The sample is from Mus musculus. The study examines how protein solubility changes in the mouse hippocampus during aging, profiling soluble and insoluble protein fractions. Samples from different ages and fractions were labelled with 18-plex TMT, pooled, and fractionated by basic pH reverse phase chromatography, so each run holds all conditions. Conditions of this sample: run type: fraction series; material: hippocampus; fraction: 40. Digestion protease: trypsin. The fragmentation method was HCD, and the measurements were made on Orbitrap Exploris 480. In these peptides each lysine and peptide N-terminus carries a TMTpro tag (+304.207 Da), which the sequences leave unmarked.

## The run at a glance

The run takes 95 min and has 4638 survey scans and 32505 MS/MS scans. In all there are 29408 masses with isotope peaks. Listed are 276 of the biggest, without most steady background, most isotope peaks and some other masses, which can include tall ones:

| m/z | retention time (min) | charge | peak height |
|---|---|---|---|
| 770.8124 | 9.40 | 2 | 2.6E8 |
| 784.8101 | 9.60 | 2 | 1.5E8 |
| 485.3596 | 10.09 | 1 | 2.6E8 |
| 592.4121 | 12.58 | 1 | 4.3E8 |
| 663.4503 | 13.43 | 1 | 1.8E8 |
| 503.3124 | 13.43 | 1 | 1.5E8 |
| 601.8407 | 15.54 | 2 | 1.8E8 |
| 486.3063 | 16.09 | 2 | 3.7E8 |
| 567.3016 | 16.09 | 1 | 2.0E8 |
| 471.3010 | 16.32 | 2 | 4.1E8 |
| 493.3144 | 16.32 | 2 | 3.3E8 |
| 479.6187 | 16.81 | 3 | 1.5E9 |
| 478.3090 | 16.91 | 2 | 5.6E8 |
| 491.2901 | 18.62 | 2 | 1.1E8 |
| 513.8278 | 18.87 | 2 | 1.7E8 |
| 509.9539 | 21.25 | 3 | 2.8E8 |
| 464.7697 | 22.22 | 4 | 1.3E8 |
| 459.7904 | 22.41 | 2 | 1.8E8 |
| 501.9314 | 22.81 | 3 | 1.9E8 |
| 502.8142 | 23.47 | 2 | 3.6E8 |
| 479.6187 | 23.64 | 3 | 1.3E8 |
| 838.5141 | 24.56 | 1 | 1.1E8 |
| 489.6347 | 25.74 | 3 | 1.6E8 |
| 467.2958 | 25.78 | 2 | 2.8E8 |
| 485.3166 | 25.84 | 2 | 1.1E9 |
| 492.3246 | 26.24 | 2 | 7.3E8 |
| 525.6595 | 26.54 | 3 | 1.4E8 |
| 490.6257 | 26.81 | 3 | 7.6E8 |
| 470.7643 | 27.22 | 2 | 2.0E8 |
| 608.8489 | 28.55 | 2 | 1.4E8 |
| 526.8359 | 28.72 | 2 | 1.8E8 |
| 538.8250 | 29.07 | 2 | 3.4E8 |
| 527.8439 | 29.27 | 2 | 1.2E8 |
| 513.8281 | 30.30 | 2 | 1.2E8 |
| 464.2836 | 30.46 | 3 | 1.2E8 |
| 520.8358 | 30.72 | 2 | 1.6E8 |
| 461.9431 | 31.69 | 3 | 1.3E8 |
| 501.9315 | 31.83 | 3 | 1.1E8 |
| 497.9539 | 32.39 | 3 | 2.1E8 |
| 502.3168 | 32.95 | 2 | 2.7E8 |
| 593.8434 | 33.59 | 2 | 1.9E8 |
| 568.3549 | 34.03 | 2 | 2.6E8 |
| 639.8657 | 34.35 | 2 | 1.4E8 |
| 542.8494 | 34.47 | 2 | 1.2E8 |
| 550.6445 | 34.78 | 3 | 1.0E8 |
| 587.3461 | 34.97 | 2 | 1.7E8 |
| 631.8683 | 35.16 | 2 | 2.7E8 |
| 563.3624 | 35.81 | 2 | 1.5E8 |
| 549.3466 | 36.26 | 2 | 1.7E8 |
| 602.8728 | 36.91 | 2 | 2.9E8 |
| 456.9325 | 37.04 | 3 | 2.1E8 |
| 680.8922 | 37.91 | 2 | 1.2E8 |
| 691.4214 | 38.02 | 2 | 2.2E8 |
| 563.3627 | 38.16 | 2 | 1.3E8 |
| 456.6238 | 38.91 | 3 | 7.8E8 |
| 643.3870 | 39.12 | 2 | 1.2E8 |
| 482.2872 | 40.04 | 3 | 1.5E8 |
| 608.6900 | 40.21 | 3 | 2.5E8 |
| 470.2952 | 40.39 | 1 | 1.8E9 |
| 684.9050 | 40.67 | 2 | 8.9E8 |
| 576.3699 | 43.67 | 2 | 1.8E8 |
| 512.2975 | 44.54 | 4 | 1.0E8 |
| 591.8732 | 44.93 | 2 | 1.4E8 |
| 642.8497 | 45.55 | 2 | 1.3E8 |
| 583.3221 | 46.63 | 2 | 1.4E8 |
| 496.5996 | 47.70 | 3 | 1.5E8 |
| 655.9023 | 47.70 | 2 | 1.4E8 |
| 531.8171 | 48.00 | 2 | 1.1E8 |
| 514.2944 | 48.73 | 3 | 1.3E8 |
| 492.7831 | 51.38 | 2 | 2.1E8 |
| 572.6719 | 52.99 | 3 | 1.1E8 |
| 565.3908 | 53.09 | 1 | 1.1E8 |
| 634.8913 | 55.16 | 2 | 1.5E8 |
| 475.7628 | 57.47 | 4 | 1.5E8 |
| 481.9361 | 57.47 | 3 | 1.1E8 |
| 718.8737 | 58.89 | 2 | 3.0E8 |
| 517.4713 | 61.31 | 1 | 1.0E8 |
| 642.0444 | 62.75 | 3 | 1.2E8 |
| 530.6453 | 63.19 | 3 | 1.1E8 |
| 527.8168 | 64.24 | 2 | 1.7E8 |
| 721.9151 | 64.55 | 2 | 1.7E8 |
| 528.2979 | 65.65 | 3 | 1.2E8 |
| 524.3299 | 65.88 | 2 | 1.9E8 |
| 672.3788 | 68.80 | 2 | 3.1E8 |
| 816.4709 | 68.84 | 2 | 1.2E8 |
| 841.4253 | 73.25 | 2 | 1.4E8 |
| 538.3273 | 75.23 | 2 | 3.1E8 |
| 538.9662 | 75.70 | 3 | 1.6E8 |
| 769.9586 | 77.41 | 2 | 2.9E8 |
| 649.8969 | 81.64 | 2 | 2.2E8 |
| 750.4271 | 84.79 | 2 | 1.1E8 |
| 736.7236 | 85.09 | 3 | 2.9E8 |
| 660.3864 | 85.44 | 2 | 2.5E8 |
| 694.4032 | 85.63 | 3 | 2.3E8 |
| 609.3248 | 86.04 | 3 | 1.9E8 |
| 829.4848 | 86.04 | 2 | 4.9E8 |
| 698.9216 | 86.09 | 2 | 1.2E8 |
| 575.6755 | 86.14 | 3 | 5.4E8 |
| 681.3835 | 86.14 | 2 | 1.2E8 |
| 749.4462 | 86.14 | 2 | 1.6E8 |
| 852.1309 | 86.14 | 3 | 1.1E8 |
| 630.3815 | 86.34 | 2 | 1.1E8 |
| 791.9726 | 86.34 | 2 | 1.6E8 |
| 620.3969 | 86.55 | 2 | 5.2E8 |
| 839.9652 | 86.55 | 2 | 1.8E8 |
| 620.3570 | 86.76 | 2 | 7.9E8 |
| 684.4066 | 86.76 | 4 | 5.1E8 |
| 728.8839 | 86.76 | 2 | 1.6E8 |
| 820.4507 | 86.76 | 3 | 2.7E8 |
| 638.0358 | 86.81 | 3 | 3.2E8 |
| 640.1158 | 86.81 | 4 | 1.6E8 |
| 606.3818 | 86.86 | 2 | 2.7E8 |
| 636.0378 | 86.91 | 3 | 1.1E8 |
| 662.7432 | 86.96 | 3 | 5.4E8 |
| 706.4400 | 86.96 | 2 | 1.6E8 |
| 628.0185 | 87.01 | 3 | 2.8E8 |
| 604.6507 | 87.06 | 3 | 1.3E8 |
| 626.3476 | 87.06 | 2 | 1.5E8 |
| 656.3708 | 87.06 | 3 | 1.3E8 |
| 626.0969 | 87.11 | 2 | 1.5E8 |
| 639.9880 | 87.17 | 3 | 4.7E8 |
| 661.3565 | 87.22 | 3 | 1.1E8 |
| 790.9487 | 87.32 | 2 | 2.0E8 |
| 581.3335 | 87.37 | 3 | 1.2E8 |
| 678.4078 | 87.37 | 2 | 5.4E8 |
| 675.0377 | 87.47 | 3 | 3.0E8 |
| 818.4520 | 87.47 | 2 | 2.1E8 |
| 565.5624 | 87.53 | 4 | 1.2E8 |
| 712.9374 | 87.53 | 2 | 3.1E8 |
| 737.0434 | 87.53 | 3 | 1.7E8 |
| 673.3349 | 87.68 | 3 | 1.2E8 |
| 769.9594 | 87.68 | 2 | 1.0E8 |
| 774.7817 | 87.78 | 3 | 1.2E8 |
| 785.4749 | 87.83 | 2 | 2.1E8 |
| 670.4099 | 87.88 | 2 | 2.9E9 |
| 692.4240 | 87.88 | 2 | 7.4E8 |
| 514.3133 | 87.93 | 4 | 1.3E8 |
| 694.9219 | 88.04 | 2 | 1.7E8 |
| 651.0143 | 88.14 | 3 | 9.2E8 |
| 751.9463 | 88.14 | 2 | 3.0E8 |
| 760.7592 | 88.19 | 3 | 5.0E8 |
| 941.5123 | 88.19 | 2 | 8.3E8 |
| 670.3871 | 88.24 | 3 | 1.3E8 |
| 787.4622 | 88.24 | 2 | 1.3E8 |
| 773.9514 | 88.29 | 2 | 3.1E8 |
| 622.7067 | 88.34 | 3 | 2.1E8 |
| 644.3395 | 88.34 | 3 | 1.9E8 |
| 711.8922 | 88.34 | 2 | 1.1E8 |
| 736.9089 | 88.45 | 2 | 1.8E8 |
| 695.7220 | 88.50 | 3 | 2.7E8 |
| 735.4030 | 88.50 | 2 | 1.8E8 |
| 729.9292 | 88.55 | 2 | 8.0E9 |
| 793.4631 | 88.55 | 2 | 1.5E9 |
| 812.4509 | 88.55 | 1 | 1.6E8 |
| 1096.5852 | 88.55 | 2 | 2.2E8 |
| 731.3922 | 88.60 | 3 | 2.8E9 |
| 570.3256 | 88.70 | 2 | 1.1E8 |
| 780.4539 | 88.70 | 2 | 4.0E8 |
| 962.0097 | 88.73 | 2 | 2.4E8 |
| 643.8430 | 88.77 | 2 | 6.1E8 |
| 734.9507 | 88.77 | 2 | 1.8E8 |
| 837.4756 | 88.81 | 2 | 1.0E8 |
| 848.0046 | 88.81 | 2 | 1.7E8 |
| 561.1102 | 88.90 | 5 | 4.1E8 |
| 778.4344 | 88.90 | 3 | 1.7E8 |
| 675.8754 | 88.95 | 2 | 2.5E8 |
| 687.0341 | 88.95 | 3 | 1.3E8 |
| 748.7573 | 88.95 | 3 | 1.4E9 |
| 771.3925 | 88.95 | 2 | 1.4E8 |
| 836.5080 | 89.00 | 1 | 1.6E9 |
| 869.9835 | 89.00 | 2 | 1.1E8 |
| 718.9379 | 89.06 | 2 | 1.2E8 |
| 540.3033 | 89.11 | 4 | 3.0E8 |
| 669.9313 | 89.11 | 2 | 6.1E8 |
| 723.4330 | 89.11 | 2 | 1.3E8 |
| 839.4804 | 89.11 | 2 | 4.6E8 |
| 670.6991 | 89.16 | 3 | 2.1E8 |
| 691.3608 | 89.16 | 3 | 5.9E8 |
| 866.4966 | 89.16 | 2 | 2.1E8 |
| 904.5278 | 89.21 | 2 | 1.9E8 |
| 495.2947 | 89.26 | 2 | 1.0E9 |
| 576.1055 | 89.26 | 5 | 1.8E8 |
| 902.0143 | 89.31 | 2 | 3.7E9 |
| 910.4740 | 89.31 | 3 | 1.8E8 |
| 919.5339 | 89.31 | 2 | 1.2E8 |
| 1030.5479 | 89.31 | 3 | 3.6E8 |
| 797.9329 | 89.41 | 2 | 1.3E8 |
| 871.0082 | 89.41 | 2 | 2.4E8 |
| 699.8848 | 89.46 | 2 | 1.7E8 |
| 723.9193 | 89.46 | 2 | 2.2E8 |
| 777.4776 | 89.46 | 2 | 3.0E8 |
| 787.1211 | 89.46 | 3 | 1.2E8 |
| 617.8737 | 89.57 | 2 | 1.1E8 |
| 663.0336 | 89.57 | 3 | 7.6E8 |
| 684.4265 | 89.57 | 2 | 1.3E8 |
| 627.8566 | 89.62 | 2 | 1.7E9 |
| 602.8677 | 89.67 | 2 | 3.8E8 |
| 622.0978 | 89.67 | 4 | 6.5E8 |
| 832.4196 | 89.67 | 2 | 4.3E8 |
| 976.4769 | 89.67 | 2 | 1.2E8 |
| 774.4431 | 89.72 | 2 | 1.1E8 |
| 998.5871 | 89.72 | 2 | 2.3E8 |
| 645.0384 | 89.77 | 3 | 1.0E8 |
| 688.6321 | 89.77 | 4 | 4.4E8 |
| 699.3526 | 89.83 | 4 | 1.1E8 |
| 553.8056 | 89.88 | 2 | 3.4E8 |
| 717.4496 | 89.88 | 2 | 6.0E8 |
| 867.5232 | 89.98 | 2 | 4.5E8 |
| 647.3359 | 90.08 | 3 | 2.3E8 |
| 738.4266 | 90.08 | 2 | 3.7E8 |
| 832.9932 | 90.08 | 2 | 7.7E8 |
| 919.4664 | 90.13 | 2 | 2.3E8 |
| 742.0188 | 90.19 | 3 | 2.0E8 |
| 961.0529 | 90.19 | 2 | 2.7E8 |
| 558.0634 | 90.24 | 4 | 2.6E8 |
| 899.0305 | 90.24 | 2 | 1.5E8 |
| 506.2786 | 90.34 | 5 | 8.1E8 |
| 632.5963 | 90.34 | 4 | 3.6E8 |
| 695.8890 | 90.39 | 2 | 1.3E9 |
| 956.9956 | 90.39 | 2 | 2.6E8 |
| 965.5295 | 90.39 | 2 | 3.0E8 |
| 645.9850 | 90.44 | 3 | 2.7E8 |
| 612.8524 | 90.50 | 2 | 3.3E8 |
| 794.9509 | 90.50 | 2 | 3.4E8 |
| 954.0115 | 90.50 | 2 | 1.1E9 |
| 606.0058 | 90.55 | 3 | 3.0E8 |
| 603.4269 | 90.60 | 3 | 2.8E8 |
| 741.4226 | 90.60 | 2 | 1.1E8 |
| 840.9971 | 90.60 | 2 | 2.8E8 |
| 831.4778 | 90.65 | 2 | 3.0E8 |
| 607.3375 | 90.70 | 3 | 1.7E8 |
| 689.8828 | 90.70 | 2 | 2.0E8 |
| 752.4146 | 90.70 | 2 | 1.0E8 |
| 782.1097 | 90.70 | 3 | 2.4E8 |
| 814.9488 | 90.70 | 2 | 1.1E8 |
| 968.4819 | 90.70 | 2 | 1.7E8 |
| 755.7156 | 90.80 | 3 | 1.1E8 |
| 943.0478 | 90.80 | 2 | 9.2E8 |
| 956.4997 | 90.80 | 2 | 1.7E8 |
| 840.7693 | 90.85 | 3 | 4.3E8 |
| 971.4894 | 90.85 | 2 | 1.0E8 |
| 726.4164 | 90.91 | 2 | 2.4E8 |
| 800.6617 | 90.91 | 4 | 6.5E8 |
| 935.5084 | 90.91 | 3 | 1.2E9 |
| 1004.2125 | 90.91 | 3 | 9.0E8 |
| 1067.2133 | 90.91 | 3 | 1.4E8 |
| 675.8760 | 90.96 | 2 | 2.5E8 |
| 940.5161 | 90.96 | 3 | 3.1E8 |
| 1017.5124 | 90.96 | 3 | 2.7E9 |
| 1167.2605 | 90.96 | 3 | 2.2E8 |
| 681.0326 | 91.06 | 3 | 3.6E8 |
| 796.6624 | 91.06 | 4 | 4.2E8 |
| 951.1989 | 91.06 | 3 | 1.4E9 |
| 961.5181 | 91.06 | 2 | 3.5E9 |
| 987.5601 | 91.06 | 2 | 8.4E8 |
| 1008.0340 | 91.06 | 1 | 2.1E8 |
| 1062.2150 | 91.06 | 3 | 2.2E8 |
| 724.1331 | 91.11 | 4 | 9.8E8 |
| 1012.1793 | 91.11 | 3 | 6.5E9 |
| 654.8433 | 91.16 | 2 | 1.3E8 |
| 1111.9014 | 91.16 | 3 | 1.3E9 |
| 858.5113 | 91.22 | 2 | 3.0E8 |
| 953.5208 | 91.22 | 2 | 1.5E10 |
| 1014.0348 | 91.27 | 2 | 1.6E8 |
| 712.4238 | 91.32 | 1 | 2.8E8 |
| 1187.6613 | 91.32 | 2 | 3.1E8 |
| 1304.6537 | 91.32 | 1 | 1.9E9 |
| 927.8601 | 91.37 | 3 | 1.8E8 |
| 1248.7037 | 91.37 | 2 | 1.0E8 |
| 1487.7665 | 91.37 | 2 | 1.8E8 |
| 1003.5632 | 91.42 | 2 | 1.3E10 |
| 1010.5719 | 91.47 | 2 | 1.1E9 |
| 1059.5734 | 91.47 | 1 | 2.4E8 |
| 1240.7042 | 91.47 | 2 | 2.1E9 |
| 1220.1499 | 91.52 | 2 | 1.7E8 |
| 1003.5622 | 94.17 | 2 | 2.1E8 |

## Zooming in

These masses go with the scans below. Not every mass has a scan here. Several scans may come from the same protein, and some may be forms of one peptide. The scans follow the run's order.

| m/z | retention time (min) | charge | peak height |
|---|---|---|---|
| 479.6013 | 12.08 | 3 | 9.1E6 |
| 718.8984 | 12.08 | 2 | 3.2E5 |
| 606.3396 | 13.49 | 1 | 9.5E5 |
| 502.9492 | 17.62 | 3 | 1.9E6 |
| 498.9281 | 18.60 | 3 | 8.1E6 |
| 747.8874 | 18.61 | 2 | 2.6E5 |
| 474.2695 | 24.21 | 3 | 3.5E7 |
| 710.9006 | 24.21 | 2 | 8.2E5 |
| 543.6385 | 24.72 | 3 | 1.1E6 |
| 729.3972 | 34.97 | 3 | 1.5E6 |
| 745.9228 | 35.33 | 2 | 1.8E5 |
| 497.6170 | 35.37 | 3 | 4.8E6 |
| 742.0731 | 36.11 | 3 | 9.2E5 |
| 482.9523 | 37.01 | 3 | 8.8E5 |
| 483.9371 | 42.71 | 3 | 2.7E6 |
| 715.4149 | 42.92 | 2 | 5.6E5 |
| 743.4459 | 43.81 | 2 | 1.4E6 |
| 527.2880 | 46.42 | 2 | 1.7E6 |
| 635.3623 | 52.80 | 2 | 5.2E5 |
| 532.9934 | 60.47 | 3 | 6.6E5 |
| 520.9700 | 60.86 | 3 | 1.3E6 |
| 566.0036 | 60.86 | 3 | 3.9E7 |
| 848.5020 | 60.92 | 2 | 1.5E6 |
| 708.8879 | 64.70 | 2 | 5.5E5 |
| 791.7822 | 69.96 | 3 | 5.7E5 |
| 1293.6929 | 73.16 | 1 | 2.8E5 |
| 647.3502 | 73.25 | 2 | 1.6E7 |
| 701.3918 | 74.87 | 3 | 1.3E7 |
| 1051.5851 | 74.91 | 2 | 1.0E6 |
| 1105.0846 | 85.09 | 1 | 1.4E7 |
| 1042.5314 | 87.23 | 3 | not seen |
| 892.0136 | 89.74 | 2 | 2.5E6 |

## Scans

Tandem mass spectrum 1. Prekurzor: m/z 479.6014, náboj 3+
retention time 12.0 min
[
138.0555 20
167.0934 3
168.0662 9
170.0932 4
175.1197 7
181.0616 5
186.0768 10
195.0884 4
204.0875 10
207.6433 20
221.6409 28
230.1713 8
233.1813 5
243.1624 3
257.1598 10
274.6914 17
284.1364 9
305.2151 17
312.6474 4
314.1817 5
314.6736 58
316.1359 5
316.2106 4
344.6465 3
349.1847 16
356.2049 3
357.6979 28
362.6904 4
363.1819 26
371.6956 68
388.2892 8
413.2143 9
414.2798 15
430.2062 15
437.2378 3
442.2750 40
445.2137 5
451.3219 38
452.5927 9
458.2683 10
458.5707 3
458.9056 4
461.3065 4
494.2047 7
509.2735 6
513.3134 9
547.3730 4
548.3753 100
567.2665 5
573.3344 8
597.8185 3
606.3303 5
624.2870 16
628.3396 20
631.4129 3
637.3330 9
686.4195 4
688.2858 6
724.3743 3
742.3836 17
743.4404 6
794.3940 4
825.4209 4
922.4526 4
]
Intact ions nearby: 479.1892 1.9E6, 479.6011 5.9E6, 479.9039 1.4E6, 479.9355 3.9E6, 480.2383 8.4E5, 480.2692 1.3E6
First choice: HADNM(+15.99)PK
ID confidence: 0.99
Ion assignments: 221.6409: b(1)^2+, 257.1598: b(2)^2+, 274.6914: y(2)^2+, 305.2151: cleaved tag, 314.6736: b(3)^2+, 362.6904: b(4)-H2O^2+, 363.1819: b(4)-NH3^2+, 371.6956: b(4)^2+, 414.2798: a(1), 442.2750: b(1), 445.2137: b(5)^2+, 451.3219: y(1), 458.2683: precursor-CH4SO^3+, 513.3134: b(2), 548.3753: y(2), 628.3396: b(3), 631.4129: y(3)-CH4SO, 724.3743: b(4)-H2O, 742.3836: b(4), 825.4209: b(5)-CH4SO

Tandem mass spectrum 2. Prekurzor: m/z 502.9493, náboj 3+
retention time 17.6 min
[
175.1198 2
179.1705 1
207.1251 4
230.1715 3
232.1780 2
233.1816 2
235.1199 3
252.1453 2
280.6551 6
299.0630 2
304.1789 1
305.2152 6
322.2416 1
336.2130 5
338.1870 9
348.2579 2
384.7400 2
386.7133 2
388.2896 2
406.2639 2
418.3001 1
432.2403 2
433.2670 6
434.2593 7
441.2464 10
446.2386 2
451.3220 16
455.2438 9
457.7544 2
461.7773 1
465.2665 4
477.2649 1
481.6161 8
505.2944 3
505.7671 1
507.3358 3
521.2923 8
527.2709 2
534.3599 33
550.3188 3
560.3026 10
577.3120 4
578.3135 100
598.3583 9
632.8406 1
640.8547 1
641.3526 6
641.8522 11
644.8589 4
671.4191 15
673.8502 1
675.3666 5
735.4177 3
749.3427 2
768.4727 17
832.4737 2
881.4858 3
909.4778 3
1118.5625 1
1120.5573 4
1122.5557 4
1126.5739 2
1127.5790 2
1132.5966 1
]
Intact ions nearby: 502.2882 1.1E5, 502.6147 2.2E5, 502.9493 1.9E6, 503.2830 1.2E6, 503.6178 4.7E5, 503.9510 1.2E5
First choice: ESGPPHM(+15.99)K
ID confidence: 0.99
Ion assignments: 207.1251: PH-CO internal, 235.1199: PH internal, 305.2152: cleaved tag, 406.2639: a(1), 433.2670: y(5)-CH4SO^2+, 434.2593: b(1), 446.2386: b(6)-H2O^2+, 451.3220: y(1), 455.2438: b(6)^2+, 465.2665: y(5)^2+, 481.6161: precursor-CH4SO^3+, 521.2923: b(2), 534.3599: y(2)-CH4SO, 550.3188: a(3), 560.3026: b(3)-H2O, 578.3135: b(3), 598.3583: y(2), 671.4191: y(3)-CH4SO, 675.3666: b(4), 735.4177: y(3), 768.4727: y(4)-CH4SO, 832.4737: y(4), 881.4858: a(6), 909.4778: b(6)

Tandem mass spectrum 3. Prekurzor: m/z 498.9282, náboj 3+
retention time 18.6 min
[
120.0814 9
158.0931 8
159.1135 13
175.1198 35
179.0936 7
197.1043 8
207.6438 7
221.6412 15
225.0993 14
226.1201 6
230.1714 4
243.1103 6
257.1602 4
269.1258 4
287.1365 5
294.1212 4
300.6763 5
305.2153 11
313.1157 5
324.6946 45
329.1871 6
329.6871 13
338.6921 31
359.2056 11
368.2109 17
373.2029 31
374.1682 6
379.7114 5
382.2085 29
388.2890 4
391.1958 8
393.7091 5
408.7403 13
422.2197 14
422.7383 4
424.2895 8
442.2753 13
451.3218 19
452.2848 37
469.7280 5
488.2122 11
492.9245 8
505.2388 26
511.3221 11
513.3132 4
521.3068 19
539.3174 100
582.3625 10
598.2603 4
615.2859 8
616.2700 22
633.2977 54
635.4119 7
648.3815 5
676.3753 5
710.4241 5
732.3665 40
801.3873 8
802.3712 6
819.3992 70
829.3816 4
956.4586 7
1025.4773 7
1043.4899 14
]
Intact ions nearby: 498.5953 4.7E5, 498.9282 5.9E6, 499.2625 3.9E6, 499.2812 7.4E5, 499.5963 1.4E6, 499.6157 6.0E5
First choice: FSHSVQNSER
ID confidence: 0.99
Ion assignments: 120.0814: F immonium, 158.0931: y(1)-NH3, 175.1198: y(1), 197.1043: SH-CO internal, 225.0993: SH internal, 243.1103: QN internal, 287.1365: y(2)-NH3, 305.2153: cleaved tag, 329.6871: b(3)-H2O^2+, 338.6921: b(3)^2+, 373.2029: b(4)-H2O^2+, 374.1682: y(3)-NH3, 382.2085: b(4)^2+, 391.1958: y(3), 422.7383: b(5)-H2O^2+, 424.2895: a(1), 452.2848: b(1), 469.7280: y(8)-H2O^2+, 488.2122: y(4)-NH3, 492.9245: precursor-H2O^3+, 505.2388: y(4), 511.3221: a(2), 521.3068: b(2)-H2O, 539.3174: b(2), 615.2859: y(5)-H2O, 616.2700: y(5)-NH3, 633.2977: y(5), 648.3815: a(3), 676.3753: b(3), 732.3665: y(6), 801.3873: y(7)-H2O, 802.3712: y(7)-NH3, 819.3992: y(7), 956.4586: y(8), 1025.4773: y(9)-H2O, 1043.4899: y(9)

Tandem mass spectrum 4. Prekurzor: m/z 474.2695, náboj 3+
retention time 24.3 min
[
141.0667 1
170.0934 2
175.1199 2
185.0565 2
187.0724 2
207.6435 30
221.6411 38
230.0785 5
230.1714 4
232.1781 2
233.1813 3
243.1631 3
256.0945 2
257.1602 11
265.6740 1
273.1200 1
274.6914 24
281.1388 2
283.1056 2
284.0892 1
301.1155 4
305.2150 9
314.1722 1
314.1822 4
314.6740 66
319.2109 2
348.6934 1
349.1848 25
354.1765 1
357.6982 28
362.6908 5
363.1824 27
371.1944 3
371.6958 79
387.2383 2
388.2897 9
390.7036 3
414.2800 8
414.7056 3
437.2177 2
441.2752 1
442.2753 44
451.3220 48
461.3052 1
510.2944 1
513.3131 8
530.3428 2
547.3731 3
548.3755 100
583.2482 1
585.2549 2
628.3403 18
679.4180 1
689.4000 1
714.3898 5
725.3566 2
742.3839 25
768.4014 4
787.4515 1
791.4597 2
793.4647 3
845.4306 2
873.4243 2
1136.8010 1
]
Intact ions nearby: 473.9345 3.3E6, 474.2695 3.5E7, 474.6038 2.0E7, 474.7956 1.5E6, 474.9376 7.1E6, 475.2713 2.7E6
Relative to scan 1, this peptide measures about 16.00 Da lighter. The peaks in common include scan 1's b(2)^2+, b(3), b(3)^2+, b(4), b(4)^2+, y(1), y(2) and y(2)^2+. Shifted by that mass, divided by the ion's charge: scan 1's b(5)^2+ to 437.2177.
First choice: HADNMPK
ID confidence: 0.99
Ion assignments: 187.0724: AD internal, 221.6411: b(1)^2+, 230.0785: DN internal, 257.1602: b(2)^2+, 274.6914: y(2)^2+, 301.1155: ADN internal, 305.2150: cleaved tag, 314.6740: b(3)^2+, 362.6908: b(4)-H2O^2+, 363.1824: b(4)-NH3^2+, 371.6958: b(4)^2+, 414.2800: a(1), 437.2177: b(5)^2+, 442.2753: b(1), 451.3220: y(1), 513.3131: b(2), 548.3755: y(2), 628.3403: b(3), 679.4180: y(3), 714.3898: a(4), 725.3566: b(4)-NH3, 742.3839: b(4), 793.4647: y(4), 845.4306: a(5), 873.4243: b(5)

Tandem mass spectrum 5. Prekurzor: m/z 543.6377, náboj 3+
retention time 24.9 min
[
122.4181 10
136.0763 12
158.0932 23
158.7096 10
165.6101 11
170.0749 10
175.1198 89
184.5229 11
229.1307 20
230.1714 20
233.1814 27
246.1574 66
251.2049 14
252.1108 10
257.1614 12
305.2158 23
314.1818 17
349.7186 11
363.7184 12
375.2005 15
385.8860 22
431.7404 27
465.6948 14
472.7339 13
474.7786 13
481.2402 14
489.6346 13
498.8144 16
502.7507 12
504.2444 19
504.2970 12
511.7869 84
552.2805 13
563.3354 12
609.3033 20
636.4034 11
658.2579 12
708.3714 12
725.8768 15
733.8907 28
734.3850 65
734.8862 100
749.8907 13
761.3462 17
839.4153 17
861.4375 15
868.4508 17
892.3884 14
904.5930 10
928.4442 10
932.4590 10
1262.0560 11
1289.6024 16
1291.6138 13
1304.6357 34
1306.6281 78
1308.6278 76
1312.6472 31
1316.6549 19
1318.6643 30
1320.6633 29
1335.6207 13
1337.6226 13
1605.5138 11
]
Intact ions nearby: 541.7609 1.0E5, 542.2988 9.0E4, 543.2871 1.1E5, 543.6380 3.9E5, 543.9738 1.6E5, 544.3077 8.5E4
First choice: KMQEEEAR
ID confidence: 0.99
Ion assignments: 158.0932: y(1)-NH3, 175.1198: y(1), 229.1307: y(2)-NH3, 246.1574: y(2), 305.2158: cleaved tag, 375.2005: y(3), 498.8144: b(3)^2+, 504.2444: y(4), 563.3354: b(4)^2+, 761.3462: y(6), 892.3884: y(7)

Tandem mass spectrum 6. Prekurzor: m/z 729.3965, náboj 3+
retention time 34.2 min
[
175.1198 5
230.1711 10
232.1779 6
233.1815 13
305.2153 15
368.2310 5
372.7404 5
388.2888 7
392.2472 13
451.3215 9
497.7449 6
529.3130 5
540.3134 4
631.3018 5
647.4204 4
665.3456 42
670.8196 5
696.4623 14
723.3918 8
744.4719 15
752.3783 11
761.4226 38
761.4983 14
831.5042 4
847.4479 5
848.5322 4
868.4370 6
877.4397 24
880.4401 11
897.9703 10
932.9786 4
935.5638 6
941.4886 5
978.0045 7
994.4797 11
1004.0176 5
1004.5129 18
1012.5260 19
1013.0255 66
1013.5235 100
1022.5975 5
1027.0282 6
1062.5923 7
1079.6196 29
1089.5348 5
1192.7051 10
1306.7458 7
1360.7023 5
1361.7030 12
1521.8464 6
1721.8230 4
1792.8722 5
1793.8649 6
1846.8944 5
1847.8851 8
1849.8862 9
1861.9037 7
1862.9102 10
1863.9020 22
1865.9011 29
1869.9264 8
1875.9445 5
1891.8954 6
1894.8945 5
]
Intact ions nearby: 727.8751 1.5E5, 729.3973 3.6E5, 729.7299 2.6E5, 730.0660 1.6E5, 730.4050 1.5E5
First choice: STGDSQNLGSSSPGRK
ID confidence: 0.99
Ion assignments: 305.2153: cleaved tag, 372.7404: y(4)-NH3^2+, 392.2472: b(1), 451.3215: y(1), 540.3134: y(8)^2+, 647.4204: y(3)-NH3, 665.3456: b(4), 723.3918: precursor-H2O^3+, 744.4719: y(4)-NH3, 752.3783: b(5), 761.4226: y(12)^2+, 761.4983: y(4), 831.5042: y(5)-NH3, 847.4479: y(14)^2+, 848.5322: y(5), 868.4370: b(15)^2+, 880.4401: b(6), 897.9703: y(15)^2+, 935.5638: y(6), 994.4797: b(7), 1022.5975: y(7), 1062.5923: y(8)-NH3, 1079.6196: y(8), 1192.7051: y(9), 1306.7458: y(10), 1521.8464: y(12)

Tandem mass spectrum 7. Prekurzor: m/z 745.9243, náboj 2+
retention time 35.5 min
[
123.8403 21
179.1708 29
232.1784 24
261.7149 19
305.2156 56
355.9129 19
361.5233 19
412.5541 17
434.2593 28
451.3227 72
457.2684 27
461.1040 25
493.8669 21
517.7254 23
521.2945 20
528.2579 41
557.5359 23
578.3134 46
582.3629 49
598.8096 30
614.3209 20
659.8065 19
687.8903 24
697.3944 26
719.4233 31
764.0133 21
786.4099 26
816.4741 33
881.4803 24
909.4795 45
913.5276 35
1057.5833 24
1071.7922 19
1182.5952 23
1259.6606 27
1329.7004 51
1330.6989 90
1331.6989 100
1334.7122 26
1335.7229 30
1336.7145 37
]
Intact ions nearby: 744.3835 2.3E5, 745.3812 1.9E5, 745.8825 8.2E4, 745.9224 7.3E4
Against scan 2, the neutral mass is about 15.99 Da lighter. The peaks in common include that scan's b(1), b(2), b(3), b(6) and y(1). Moved by the same mass, divided by the ion's charge: that scan's y(2) to 582.3629, y(3) to 719.4233, y(4) to 816.4741, y(5)^2+ to 457.2684.
First choice: ESGPPHMK
ID confidence: 0.99
Ion assignments: 305.2156: cleaved tag, 434.2593: b(1), 451.3227: y(1), 457.2684: y(5)^2+, 521.2945: b(2), 578.3134: b(3), 582.3629: y(2), 719.4233: y(3), 816.4741: y(4), 881.4803: a(6), 909.4795: b(6), 913.5276: y(5), 1057.5833: y(7)

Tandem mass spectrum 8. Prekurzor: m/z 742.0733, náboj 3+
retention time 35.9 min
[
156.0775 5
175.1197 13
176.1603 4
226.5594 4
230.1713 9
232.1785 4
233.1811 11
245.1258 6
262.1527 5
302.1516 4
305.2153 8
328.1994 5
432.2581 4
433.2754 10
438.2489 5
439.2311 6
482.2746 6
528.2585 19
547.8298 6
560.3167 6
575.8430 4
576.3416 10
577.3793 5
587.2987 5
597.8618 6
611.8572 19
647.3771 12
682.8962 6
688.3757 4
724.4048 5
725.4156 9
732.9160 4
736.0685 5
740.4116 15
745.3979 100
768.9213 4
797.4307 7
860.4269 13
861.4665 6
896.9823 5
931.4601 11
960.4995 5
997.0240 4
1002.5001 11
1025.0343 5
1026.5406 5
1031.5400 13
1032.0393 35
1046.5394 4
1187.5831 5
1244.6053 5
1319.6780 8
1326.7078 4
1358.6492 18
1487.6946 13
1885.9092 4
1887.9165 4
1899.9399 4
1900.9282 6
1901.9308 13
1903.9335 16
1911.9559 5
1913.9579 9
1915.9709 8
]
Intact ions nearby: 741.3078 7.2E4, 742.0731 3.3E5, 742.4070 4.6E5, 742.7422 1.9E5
First choice: KEGGGGGAAADGGAGAAVSR
ID confidence: 0.99
Ion assignments: 175.1197: y(1), 245.1258: y(2)-NH3, 262.1527: y(2), 305.2153: cleaved tag, 432.2581: y(4), 547.8298: b(6)^2+, 560.3167: y(6), 576.3416: b(7)^2+, 611.8572: b(8)^2+, 647.3771: b(9)^2+, 682.8962: b(10)^2+, 688.3757: y(8), 736.0685: precursor-H2O^3+, 740.4116: b(11)^2+, 745.3979: y(9), 768.9213: b(12)^2+, 797.4307: b(13)^2+, 860.4269: y(10), 861.4665: b(15)^2+, 896.9823: b(16)^2+, 931.4601: y(11), 1002.5001: y(12), 1187.5831: y(15), 1244.6053: y(16), 1358.6492: y(18), 1487.6946: y(19)

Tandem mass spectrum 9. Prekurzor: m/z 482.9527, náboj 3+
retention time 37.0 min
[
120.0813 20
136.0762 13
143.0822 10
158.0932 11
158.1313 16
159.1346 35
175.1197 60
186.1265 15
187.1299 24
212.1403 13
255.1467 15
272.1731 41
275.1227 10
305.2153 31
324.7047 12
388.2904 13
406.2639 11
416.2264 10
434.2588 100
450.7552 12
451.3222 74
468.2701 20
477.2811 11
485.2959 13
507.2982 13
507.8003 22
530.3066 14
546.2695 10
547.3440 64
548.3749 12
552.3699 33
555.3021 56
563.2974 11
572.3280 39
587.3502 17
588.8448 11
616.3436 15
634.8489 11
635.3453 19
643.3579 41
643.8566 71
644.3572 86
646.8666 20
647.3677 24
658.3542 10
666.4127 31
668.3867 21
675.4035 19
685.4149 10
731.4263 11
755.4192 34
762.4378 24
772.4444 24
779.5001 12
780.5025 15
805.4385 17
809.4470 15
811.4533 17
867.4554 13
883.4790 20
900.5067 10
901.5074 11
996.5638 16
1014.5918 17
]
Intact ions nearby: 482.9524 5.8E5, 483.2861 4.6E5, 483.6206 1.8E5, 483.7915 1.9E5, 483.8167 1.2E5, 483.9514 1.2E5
First choice: EIQSLSGRPR
ID confidence: 0.99
Ion assignments: 158.0932: y(1)-NH3, 175.1197: y(1), 255.1467: y(2)-NH3, 272.1731: y(2), 305.2153: cleaved tag, 406.2639: a(1), 434.2588: b(1), 450.7552: y(8)^2+, 468.2701: y(4)-NH3, 477.2811: precursor-NH3^3+, 485.2959: y(4), 507.2982: y(9)^2+, 547.3440: b(2), 555.3021: y(5)-NH3, 572.3280: y(5), 668.3867: y(6)-NH3, 675.4035: b(3), 685.4149: y(6), 755.4192: y(7)-NH3, 762.4378: b(4), 772.4444: y(7), 883.4790: y(8)-NH3, 900.5067: y(8), 901.5074: y(8) isotope, 996.5638: y(9)-NH3

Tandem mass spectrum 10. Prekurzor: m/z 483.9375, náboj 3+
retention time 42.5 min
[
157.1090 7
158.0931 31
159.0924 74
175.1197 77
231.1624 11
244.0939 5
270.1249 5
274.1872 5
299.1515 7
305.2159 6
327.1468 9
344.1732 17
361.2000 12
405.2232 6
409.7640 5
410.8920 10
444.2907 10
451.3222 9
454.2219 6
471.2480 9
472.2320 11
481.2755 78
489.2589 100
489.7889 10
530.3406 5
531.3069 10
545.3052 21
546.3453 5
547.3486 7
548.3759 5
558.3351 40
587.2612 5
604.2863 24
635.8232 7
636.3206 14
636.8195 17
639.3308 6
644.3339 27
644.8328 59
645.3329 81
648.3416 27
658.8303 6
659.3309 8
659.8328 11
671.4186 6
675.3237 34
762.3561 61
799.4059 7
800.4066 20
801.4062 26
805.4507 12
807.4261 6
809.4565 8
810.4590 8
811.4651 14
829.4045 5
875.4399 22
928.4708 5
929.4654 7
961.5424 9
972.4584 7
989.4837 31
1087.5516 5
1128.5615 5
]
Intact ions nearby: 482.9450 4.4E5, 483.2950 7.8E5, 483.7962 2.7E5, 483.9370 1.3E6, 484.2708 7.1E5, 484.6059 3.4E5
First choice: RNLSADQWR
ID confidence: 0.99
Ion assignments: 157.1090: y(1)-H2O, 158.0931: y(1)-NH3, 159.0924: W immonium, 175.1197: y(1), 231.1624: b(1)^2+, 244.0939: DQ internal, 305.2159: cleaved tag, 344.1732: y(2)-NH3, 361.2000: y(2), 471.2480: y(3)-H2O, 472.2320: y(3)-NH3, 481.2755: b(6)^2+, 489.2589: y(3), 545.3052: b(7)^2+, 558.3351: b(2)-NH3, 587.2612: y(4)-NH3, 604.2863: y(4), 671.4186: b(3)-NH3, 675.3237: y(5), 762.3561: y(6), 875.4399: y(7), 961.5424: b(6), 972.4584: y(8)-NH3, 989.4837: y(8)

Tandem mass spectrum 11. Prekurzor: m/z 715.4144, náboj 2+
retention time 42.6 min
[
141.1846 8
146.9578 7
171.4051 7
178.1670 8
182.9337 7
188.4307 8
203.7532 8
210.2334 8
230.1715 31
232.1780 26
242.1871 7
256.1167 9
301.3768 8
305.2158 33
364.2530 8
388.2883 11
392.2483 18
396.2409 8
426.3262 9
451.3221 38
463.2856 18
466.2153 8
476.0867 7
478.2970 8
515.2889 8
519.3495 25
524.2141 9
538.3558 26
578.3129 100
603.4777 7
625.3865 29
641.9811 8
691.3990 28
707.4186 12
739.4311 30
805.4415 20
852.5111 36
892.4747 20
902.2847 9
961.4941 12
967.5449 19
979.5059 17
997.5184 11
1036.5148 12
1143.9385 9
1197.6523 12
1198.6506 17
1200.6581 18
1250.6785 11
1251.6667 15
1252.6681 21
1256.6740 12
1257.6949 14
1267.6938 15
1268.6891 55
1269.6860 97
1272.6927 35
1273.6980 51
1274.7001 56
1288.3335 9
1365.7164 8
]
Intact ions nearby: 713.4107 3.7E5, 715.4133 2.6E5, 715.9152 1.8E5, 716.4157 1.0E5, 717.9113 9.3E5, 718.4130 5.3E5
First choice: SADINSSK
ID confidence: 0.99
Ion assignments: 305.2158: cleaved tag, 364.2530: a(1), 392.2483: b(1), 451.3221: y(1), 463.2856: b(2), 538.3558: y(2), 578.3129: b(3), 625.3865: y(3), 691.3990: b(4), 739.4311: y(4), 805.4415: b(5), 852.5111: y(5), 892.4747: b(6), 961.4941: b(7)-H2O, 967.5449: y(6), 979.5059: b(7)

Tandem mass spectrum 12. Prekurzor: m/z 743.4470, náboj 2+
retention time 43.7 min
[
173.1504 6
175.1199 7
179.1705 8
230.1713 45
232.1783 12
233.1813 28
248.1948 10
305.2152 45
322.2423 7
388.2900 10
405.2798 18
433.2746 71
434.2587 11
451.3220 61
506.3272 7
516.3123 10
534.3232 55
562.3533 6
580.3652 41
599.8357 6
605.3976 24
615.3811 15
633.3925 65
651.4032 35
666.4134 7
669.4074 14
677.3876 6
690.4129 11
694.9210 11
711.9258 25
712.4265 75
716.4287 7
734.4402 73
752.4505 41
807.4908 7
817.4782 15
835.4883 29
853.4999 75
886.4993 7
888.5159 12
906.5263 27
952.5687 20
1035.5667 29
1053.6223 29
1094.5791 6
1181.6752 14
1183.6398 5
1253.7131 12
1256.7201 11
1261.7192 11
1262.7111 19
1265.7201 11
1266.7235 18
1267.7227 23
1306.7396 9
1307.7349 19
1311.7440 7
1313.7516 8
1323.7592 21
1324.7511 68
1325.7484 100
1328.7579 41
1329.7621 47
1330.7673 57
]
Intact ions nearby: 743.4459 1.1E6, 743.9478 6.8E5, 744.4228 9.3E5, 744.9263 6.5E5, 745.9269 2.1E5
First choice: QTVTTAEK
ID confidence: 0.99
Ion assignments: 305.2152: cleaved tag, 405.2798: a(1), 433.2746: b(1), 451.3220: y(1), 506.3272: a(2), 516.3123: b(2)-H2O, 534.3232: b(2), 562.3533: y(2)-H2O, 580.3652: y(2), 605.3976: a(3), 615.3811: b(3)-H2O, 633.3925: b(3), 651.4032: y(3), 716.4287: b(4)-H2O, 734.4402: b(4), 752.4505: y(4), 807.4908: a(5), 817.4782: b(5)-H2O, 835.4883: b(5), 853.4999: y(5), 888.5159: b(6)-H2O, 906.5263: b(6), 952.5687: y(6), 1035.5667: b(7), 1053.6223: y(7)

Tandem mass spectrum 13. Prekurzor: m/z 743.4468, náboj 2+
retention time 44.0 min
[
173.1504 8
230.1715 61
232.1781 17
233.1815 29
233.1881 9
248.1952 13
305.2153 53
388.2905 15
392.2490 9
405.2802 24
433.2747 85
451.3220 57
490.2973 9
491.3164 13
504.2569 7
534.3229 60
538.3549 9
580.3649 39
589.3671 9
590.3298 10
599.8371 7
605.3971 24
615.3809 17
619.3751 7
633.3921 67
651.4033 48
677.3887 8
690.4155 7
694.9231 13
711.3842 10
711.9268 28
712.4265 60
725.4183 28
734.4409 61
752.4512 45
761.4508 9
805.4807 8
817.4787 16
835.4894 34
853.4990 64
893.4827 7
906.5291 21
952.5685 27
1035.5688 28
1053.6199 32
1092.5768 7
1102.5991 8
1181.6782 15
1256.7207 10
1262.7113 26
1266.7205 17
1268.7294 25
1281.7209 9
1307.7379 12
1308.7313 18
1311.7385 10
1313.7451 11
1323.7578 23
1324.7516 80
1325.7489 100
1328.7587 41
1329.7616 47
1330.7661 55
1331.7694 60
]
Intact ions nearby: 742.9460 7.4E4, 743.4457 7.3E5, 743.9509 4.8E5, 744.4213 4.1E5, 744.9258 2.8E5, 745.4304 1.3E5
The same precursor as scan 12 and at about the same time. Shared peaks include scan 12's b(7), y(1), y(2), y(3), y(4), y(5), y(6) and y(7).
First choice: QTVTTAEK
ID confidence: 0.99
Ion assignments: 305.2153: cleaved tag, 405.2802: a(1), 433.2747: b(1), 451.3220: y(1), 534.3229: b(2), 580.3649: y(2), 605.3971: a(3), 615.3809: b(3)-H2O, 633.3921: b(3), 651.4033: y(3), 734.4409: b(4), 752.4512: y(4), 817.4787: b(5)-H2O, 835.4894: b(5), 853.4990: y(5), 906.5291: b(6), 952.5685: y(6), 1035.5688: b(7), 1053.6199: y(7)

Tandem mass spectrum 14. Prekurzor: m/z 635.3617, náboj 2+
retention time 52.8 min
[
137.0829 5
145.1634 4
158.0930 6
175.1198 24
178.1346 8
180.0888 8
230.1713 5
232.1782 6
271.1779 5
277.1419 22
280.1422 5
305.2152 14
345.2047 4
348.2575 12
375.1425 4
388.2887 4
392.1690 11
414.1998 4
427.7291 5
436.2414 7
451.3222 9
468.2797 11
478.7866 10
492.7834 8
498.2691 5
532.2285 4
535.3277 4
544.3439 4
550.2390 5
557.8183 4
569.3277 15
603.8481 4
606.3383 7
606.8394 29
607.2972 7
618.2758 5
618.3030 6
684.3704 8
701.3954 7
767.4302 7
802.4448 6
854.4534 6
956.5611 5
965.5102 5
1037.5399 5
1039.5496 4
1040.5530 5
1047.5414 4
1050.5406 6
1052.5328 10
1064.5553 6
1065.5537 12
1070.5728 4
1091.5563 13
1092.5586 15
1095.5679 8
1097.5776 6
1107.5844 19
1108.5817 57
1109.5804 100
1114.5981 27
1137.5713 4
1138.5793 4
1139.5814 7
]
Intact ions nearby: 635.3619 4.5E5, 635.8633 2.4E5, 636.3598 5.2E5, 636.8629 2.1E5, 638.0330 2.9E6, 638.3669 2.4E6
First choice: YTPTSQLR
ID confidence: 0.90
Ion assignments: 158.0930: y(1)-NH3, 175.1198: y(1), 271.1779: y(2)-NH3, 305.2152: cleaved tag, 468.2797: b(1), 569.3277: b(2), 684.3704: y(6)-NH3, 701.3954: y(6), 767.4302: b(4), 802.4448: y(7), 854.4534: b(5)

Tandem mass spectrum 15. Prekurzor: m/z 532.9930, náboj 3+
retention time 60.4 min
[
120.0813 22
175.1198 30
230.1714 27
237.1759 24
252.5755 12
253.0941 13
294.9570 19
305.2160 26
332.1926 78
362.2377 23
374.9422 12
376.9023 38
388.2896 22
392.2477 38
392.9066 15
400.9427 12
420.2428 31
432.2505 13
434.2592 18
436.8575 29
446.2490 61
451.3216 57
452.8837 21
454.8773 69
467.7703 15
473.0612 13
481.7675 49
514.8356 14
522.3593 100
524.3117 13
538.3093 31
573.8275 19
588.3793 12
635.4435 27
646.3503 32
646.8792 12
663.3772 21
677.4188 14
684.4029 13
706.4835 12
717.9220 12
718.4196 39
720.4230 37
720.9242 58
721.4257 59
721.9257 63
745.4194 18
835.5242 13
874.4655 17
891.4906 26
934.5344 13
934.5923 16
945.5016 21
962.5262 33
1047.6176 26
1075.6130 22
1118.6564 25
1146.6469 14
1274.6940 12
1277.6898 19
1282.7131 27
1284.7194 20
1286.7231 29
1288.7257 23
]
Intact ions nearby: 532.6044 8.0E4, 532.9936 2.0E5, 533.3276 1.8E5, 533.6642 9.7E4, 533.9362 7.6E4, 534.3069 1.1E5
First choice: RSDVEAIAK
ID confidence: 0.99
Ion assignments: 305.2160: cleaved tag, 332.1926: b(3)^2+, 446.2490: b(5)^2+, 451.3216: y(1), 481.7675: b(6)^2+, 522.3593: y(2), 538.3093: b(7)^2+, 573.8275: b(8)^2+, 635.4435: y(3), 646.3503: b(3)-NH3, 663.3772: b(3), 706.4835: y(4), 745.4194: b(4)-NH3, 835.5242: y(5), 874.4655: b(5)-NH3, 891.4906: b(5), 934.5344: a(6), 934.5923: y(6), 945.5016: b(6)-NH3, 962.5262: b(6), 1047.6176: a(7), 1075.6130: b(7), 1118.6564: a(8), 1146.6469: b(8)

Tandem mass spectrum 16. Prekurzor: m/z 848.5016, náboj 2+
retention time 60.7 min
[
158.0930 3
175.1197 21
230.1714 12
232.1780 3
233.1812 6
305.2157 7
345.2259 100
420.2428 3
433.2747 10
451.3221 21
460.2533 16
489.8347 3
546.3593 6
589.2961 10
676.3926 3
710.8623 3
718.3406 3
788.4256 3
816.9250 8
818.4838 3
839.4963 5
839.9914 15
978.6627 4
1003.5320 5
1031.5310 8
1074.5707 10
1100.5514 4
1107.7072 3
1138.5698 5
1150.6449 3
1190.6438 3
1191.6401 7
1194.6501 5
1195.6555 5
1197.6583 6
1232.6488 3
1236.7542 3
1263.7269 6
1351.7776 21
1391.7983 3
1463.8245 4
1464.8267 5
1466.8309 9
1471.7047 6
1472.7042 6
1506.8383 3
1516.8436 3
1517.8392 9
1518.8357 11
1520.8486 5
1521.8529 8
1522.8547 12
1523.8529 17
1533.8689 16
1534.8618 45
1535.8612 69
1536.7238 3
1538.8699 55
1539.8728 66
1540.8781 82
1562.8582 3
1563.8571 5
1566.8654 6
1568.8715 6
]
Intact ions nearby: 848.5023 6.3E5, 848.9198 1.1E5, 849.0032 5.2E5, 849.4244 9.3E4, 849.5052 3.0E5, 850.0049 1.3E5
First choice: QLKEEDGLR
ID confidence: 0.99
Ion assignments: 158.0930: y(1)-NH3, 175.1197: y(1), 305.2157: cleaved tag, 345.2259: y(3), 433.2747: b(1), 460.2533: y(4), 546.3593: b(2), 589.2961: y(5), 676.3926: b(6)^2+, 718.3406: y(6), 839.4963: precursor-H2O^2+, 839.9914: precursor-NH3^2+, 978.6627: b(3), 1107.7072: b(4), 1150.6449: y(7), 1236.7542: b(5), 1263.7269: y(8), 1351.7776: b(6)

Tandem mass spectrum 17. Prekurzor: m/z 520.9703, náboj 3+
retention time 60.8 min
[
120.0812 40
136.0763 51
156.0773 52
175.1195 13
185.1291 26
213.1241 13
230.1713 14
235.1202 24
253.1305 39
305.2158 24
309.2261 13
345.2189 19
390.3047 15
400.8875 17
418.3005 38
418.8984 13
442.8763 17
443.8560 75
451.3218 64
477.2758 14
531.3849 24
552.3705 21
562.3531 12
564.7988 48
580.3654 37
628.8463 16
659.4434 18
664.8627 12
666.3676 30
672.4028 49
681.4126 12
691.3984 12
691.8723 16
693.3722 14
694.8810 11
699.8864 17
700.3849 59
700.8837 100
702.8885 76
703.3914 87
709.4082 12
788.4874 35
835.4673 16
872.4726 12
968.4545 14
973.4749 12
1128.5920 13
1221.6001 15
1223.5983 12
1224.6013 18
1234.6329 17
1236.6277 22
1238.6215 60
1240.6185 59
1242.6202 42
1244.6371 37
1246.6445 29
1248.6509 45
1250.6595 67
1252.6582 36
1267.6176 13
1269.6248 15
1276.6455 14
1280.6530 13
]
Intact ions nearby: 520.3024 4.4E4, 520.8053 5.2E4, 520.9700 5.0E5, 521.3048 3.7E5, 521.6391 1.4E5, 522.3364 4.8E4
First choice: LRDYEEK
ID confidence: 0.98
Ion assignments: 136.0763: Y immonium, 305.2158: cleaved tag, 345.2189: b(3)^2+, 390.3047: a(1), 418.3005: b(1), 451.3218: y(1), 562.3531: y(2)-H2O, 580.3654: y(2), 672.4028: b(3)-NH3, 691.3984: y(3)-H2O, 709.4082: y(3), 835.4673: b(4)-NH3, 872.4726: y(4)

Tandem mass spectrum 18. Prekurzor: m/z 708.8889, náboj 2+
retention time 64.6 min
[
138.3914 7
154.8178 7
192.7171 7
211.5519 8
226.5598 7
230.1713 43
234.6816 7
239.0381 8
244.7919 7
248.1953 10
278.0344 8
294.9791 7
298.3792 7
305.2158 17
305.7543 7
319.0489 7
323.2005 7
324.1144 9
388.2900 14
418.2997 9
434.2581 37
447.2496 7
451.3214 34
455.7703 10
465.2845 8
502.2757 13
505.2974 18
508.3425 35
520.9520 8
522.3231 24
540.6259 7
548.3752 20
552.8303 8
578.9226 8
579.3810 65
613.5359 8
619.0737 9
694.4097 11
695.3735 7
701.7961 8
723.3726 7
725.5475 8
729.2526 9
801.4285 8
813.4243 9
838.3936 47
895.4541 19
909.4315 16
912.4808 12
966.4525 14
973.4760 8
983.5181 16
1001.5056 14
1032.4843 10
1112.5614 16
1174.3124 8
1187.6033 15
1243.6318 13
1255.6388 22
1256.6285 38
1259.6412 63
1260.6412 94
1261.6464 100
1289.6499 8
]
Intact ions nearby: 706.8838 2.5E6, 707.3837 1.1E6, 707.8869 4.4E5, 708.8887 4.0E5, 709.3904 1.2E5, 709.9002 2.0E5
First choice: EEM(+15.99)QAGK
ID confidence: 0.90
Ion assignments: 305.2158: cleaved tag, 434.2581: b(1), 451.3214: y(1), 508.3425: y(2), 579.3810: y(3), 838.3936: b(4), 909.4315: b(5), 966.4525: b(6), 983.5181: y(6)

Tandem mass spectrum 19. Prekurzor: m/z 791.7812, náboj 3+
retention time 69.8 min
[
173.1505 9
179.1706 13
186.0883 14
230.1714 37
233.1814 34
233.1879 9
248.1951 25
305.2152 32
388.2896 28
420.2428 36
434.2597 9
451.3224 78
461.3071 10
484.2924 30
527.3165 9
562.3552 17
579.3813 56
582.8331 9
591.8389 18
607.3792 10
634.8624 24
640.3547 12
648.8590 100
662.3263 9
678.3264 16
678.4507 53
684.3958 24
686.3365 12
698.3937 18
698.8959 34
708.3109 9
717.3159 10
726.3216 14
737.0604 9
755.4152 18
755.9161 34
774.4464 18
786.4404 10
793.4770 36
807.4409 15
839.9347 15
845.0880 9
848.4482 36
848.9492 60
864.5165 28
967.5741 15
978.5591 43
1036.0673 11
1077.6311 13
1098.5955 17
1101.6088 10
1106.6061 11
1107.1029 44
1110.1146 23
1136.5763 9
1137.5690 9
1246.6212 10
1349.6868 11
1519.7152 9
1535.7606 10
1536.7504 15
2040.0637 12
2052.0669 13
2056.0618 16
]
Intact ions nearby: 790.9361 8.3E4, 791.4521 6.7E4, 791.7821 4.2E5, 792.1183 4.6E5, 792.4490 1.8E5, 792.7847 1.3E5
First choice: DKDNTNVNADVQK
ID confidence: 0.99
Ion assignments: 186.0883: NA internal, 305.2152: cleaved tag, 420.2428: b(1), 451.3224: y(1), 484.2924: b(3)^2+, 562.3552: y(2)-NH3, 579.3813: y(2), 582.8331: b(5)-H2O^2+, 591.8389: b(5)^2+, 648.8590: b(6)^2+, 678.4507: y(3), 698.3937: b(7)^2+, 755.4152: b(8)^2+, 793.4770: y(4), 839.9347: b(10)-NH3^2+, 848.4482: b(10)^2+, 848.9492: b(10)^2+ isotope, 864.5165: y(5), 967.5741: b(3), 978.5591: y(6), 1077.6311: y(7)

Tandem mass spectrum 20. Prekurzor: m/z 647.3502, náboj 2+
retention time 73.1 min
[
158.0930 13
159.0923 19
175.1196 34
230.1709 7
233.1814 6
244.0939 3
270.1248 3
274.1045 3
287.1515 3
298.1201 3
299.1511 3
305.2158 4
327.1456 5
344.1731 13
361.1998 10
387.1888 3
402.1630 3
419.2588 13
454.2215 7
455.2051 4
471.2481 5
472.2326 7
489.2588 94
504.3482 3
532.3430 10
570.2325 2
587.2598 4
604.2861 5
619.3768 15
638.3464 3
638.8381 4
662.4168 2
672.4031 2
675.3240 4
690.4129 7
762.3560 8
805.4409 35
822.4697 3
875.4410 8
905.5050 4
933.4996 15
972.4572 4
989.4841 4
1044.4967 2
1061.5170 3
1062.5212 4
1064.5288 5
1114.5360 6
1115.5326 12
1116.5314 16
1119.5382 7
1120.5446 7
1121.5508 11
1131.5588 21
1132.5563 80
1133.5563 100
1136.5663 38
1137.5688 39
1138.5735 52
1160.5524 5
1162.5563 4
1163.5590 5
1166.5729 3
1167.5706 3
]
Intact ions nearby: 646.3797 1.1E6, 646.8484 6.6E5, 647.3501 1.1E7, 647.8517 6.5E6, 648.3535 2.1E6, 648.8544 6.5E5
Relative to scan 10, this peptide measures about 156.10 Da lighter. Shared peaks include scan 10's y(1), y(2), y(3), y(4), y(5), y(6) and y(7). Shifted by that mass: that scan's b(6) to 805.4409 (b(5) here).
First choice: NLSADQWR
ID confidence: 0.99
Ion assignments: 158.0930: y(1)-NH3, 159.0923: W immonium, 175.1196: y(1), 274.1045: SAD internal, 305.2158: cleaved tag, 344.1731: y(2)-NH3, 361.1998: y(2), 387.1888: LSAD internal, 402.1630: SADQ internal, 419.2588: b(1), 471.2481: y(3)-H2O, 472.2326: y(3)-NH3, 489.2588: y(3), 504.3482: a(2), 532.3430: b(2), 587.2598: y(4)-NH3, 604.2861: y(4), 619.3768: b(3), 638.3464: precursor-H2O^2+, 638.8381: precursor-NH3^2+, 662.4168: a(4), 672.4031: b(4)-H2O, 675.3240: y(5), 690.4129: b(4), 762.3560: y(6), 805.4409: b(5), 875.4410: y(7), 905.5050: a(6), 933.4996: b(6)

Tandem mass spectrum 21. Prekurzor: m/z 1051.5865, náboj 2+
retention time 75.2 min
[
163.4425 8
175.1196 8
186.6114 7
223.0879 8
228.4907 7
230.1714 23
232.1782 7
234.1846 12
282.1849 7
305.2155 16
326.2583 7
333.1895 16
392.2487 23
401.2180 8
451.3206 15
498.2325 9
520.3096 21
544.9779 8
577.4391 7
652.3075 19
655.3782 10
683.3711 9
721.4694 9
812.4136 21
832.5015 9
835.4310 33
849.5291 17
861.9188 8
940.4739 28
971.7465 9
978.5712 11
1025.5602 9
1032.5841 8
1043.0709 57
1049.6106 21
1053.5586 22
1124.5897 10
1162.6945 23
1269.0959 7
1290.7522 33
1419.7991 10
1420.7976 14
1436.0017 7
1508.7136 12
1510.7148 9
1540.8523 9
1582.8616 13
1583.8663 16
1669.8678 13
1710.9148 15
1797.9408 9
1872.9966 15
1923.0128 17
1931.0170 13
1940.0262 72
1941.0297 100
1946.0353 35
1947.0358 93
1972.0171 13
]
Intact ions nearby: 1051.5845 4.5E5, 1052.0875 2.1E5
First choice: SQYEQLAEQNRK
ID confidence: 0.99
Ion assignments: 305.2155: cleaved tag, 392.2487: b(1), 451.3206: y(1), 520.3096: b(2), 655.3782: a(3), 683.3711: b(3), 721.4694: y(3), 812.4136: b(4), 832.5015: y(4)-NH3, 849.5291: y(4), 940.4739: b(5), 978.5712: y(5), 1025.5602: a(6), 1032.5841: y(6)-NH3, 1043.0709: precursor-NH3^2+, 1049.6106: y(6), 1053.5586: b(6), 1124.5897: b(7), 1162.6945: y(7), 1290.7522: y(8), 1419.7991: y(9), 1420.7976: y(9) isotope, 1582.8616: y(10), 1583.8663: y(10) isotope, 1710.9148: y(11)

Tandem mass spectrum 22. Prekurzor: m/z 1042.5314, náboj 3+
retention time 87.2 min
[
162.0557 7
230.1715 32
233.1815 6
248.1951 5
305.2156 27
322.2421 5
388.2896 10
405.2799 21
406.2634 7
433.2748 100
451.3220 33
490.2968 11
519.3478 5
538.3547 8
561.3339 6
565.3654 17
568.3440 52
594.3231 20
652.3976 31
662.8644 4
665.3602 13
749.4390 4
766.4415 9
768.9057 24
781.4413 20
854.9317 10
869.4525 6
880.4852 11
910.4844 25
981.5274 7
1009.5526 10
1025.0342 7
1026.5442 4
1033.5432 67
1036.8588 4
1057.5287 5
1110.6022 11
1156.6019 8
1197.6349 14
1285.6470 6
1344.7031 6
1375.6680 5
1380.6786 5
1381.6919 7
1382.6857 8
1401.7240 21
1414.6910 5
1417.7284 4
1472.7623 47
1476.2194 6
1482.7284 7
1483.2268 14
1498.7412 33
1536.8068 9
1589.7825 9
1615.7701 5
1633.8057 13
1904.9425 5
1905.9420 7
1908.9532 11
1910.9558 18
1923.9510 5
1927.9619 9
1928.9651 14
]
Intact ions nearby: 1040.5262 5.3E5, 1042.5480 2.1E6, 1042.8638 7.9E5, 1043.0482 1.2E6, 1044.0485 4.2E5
First choice: TLTENYAARPDGDYTSSVNGGNSK
ID confidence: 0.99
Ion assignments: 305.2156: cleaved tag, 406.2634: b(1), 451.3220: y(1), 519.3478: b(2), 538.3547: y(2), 652.3976: y(3), 662.8644: b(9)^2+, 749.4390: b(4), 766.4415: y(5), 768.9057: b(11)^2+, 854.9317: b(13)^2+, 880.4852: y(6), 1026.5442: b(6), 1036.8588: precursor-NH3^3+, 1417.7284: y(11), 1536.8068: b(11), 1589.7825: y(13)

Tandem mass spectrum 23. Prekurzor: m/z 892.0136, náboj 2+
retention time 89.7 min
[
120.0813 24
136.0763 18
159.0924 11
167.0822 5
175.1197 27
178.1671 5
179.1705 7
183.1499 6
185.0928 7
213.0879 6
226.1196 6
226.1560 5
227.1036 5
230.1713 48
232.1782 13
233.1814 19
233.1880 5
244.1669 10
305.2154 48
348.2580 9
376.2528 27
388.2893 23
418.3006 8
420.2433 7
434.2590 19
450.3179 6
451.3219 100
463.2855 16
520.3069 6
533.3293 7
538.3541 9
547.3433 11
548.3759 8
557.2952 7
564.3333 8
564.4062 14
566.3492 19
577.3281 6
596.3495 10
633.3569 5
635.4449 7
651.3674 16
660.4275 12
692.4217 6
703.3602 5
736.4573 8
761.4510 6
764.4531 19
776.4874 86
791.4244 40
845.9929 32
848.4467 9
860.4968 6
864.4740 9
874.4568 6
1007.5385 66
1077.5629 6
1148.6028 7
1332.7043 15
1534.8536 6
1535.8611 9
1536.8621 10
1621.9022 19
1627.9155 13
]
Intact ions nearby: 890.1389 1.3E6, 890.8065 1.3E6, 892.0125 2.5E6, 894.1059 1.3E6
First choice: ASTSLQDPLDK
ID confidence: 0.99
Ion assignments: 305.2154: cleaved tag, 348.2580: a(1), 376.2528: b(1), 451.3219: y(1), 463.2855: b(2), 564.3333: b(3), 566.3492: y(2), 633.3569: b(4)-H2O, 651.3674: b(4), 736.4573: a(5), 764.4531: b(5), 776.4874: y(4), 1007.5385: b(7), 1332.7043: b(10)

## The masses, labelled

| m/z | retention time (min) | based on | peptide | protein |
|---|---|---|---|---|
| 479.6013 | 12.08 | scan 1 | HADNM(+15.99)PK | Nckap1 |
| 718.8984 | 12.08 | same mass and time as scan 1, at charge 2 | HADNM(+15.99)PK | Nckap1 |
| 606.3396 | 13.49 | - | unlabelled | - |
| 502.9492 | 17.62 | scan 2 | ESGPPHM(+15.99)K | Stau2 (or a close relative) |
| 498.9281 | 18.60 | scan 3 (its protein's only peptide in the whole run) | FSHSVQNSER | Avl9 (rests on one peptide) |
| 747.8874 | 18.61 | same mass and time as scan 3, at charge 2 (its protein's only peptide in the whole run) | FSHSVQNSER | Avl9 (rests on one peptide) |
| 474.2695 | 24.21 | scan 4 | HADNMPK | Nckap1 |
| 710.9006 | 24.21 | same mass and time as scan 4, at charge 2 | HADNMPK | Nckap1 |
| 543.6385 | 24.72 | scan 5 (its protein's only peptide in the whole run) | KMQEEEAR | Scrib (rests on one peptide) |
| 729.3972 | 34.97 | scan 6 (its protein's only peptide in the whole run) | STGDSQNLGSSSPGRK | Gas7 (rests on one peptide) |
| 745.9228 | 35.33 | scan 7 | ESGPPHMK | Stau2 (or a close relative) |
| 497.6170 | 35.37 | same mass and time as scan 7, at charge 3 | ESGPPHMK | Stau2 (or a close relative) |
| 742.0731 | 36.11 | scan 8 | KEGGGGGAAADGGAGAAVSR | Ksr1 |
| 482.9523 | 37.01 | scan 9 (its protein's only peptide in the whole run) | EIQSLSGRPR | Crtc3 (rests on one peptide) |
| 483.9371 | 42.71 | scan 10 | RNLSADQWR | Nckap1 |
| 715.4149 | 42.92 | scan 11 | SADINSSK | Ksr1 |
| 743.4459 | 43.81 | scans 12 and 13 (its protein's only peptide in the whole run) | QTVTTAEK | Lrrfip2 (rests on one peptide) |
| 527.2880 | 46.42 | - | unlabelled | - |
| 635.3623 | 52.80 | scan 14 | YTPTSQLR | Nav2 |
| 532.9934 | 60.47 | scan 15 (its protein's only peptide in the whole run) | RSDVEAIAK | Cybc1 (rests on one peptide) |
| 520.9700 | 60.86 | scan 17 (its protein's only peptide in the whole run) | LRDYEEK | Hook1 (rests on one peptide) |
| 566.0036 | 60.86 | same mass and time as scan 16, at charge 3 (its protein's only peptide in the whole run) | QLKEEDGLR | Vapb (rests on one peptide) |
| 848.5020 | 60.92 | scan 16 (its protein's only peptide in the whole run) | QLKEEDGLR | Vapb (rests on one peptide) |
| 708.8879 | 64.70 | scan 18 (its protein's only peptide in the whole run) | EEM(+15.99)QAGK | Cnot4 (rests on one peptide) |
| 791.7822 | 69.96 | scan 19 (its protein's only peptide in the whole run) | DKDNTNVNADVQK | Mib1 (rests on one peptide) |
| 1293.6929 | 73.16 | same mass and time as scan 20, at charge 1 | NLSADQWR | Nckap1 |
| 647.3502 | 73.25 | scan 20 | NLSADQWR | Nckap1 |
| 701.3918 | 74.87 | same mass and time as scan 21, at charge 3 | SQYEQLAEQNRK | KRT10 of Homo sapiens (or a close relative), a contaminant |
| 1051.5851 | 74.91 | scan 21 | SQYEQLAEQNRK | KRT10 of Homo sapiens (or a close relative), a contaminant |
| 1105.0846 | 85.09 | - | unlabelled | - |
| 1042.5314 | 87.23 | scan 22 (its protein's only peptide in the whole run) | TLTENYAARPDGDYTSSVNGGNSK | Zc2hc1a (rests on one peptide) |
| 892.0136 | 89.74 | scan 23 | ASTSLQDPLDK | Stau2 |

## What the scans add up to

- Scans 1, 4, 10 and 20: 3 peptides of Nck-associated protein 1 (Nckap1, P28660). These scans cover residues 217-225 and 388-394 of its 1128 residues.
- Scans 2, 7 and 23: 2 peptides of Double-stranded RNA-binding protein Staufen homolog 2 (Stau2, Q8CJ67). These scans cover residues 230-237 and 377-387 of its 570 residues. 1 of the peptides could also come from a close relative.
- Scans 8 and 11: 2 peptides of Kinase suppressor of Ras 1 (Ksr1, Q61097). These scans cover residues 15-34 and 846-853 of its 873 residues.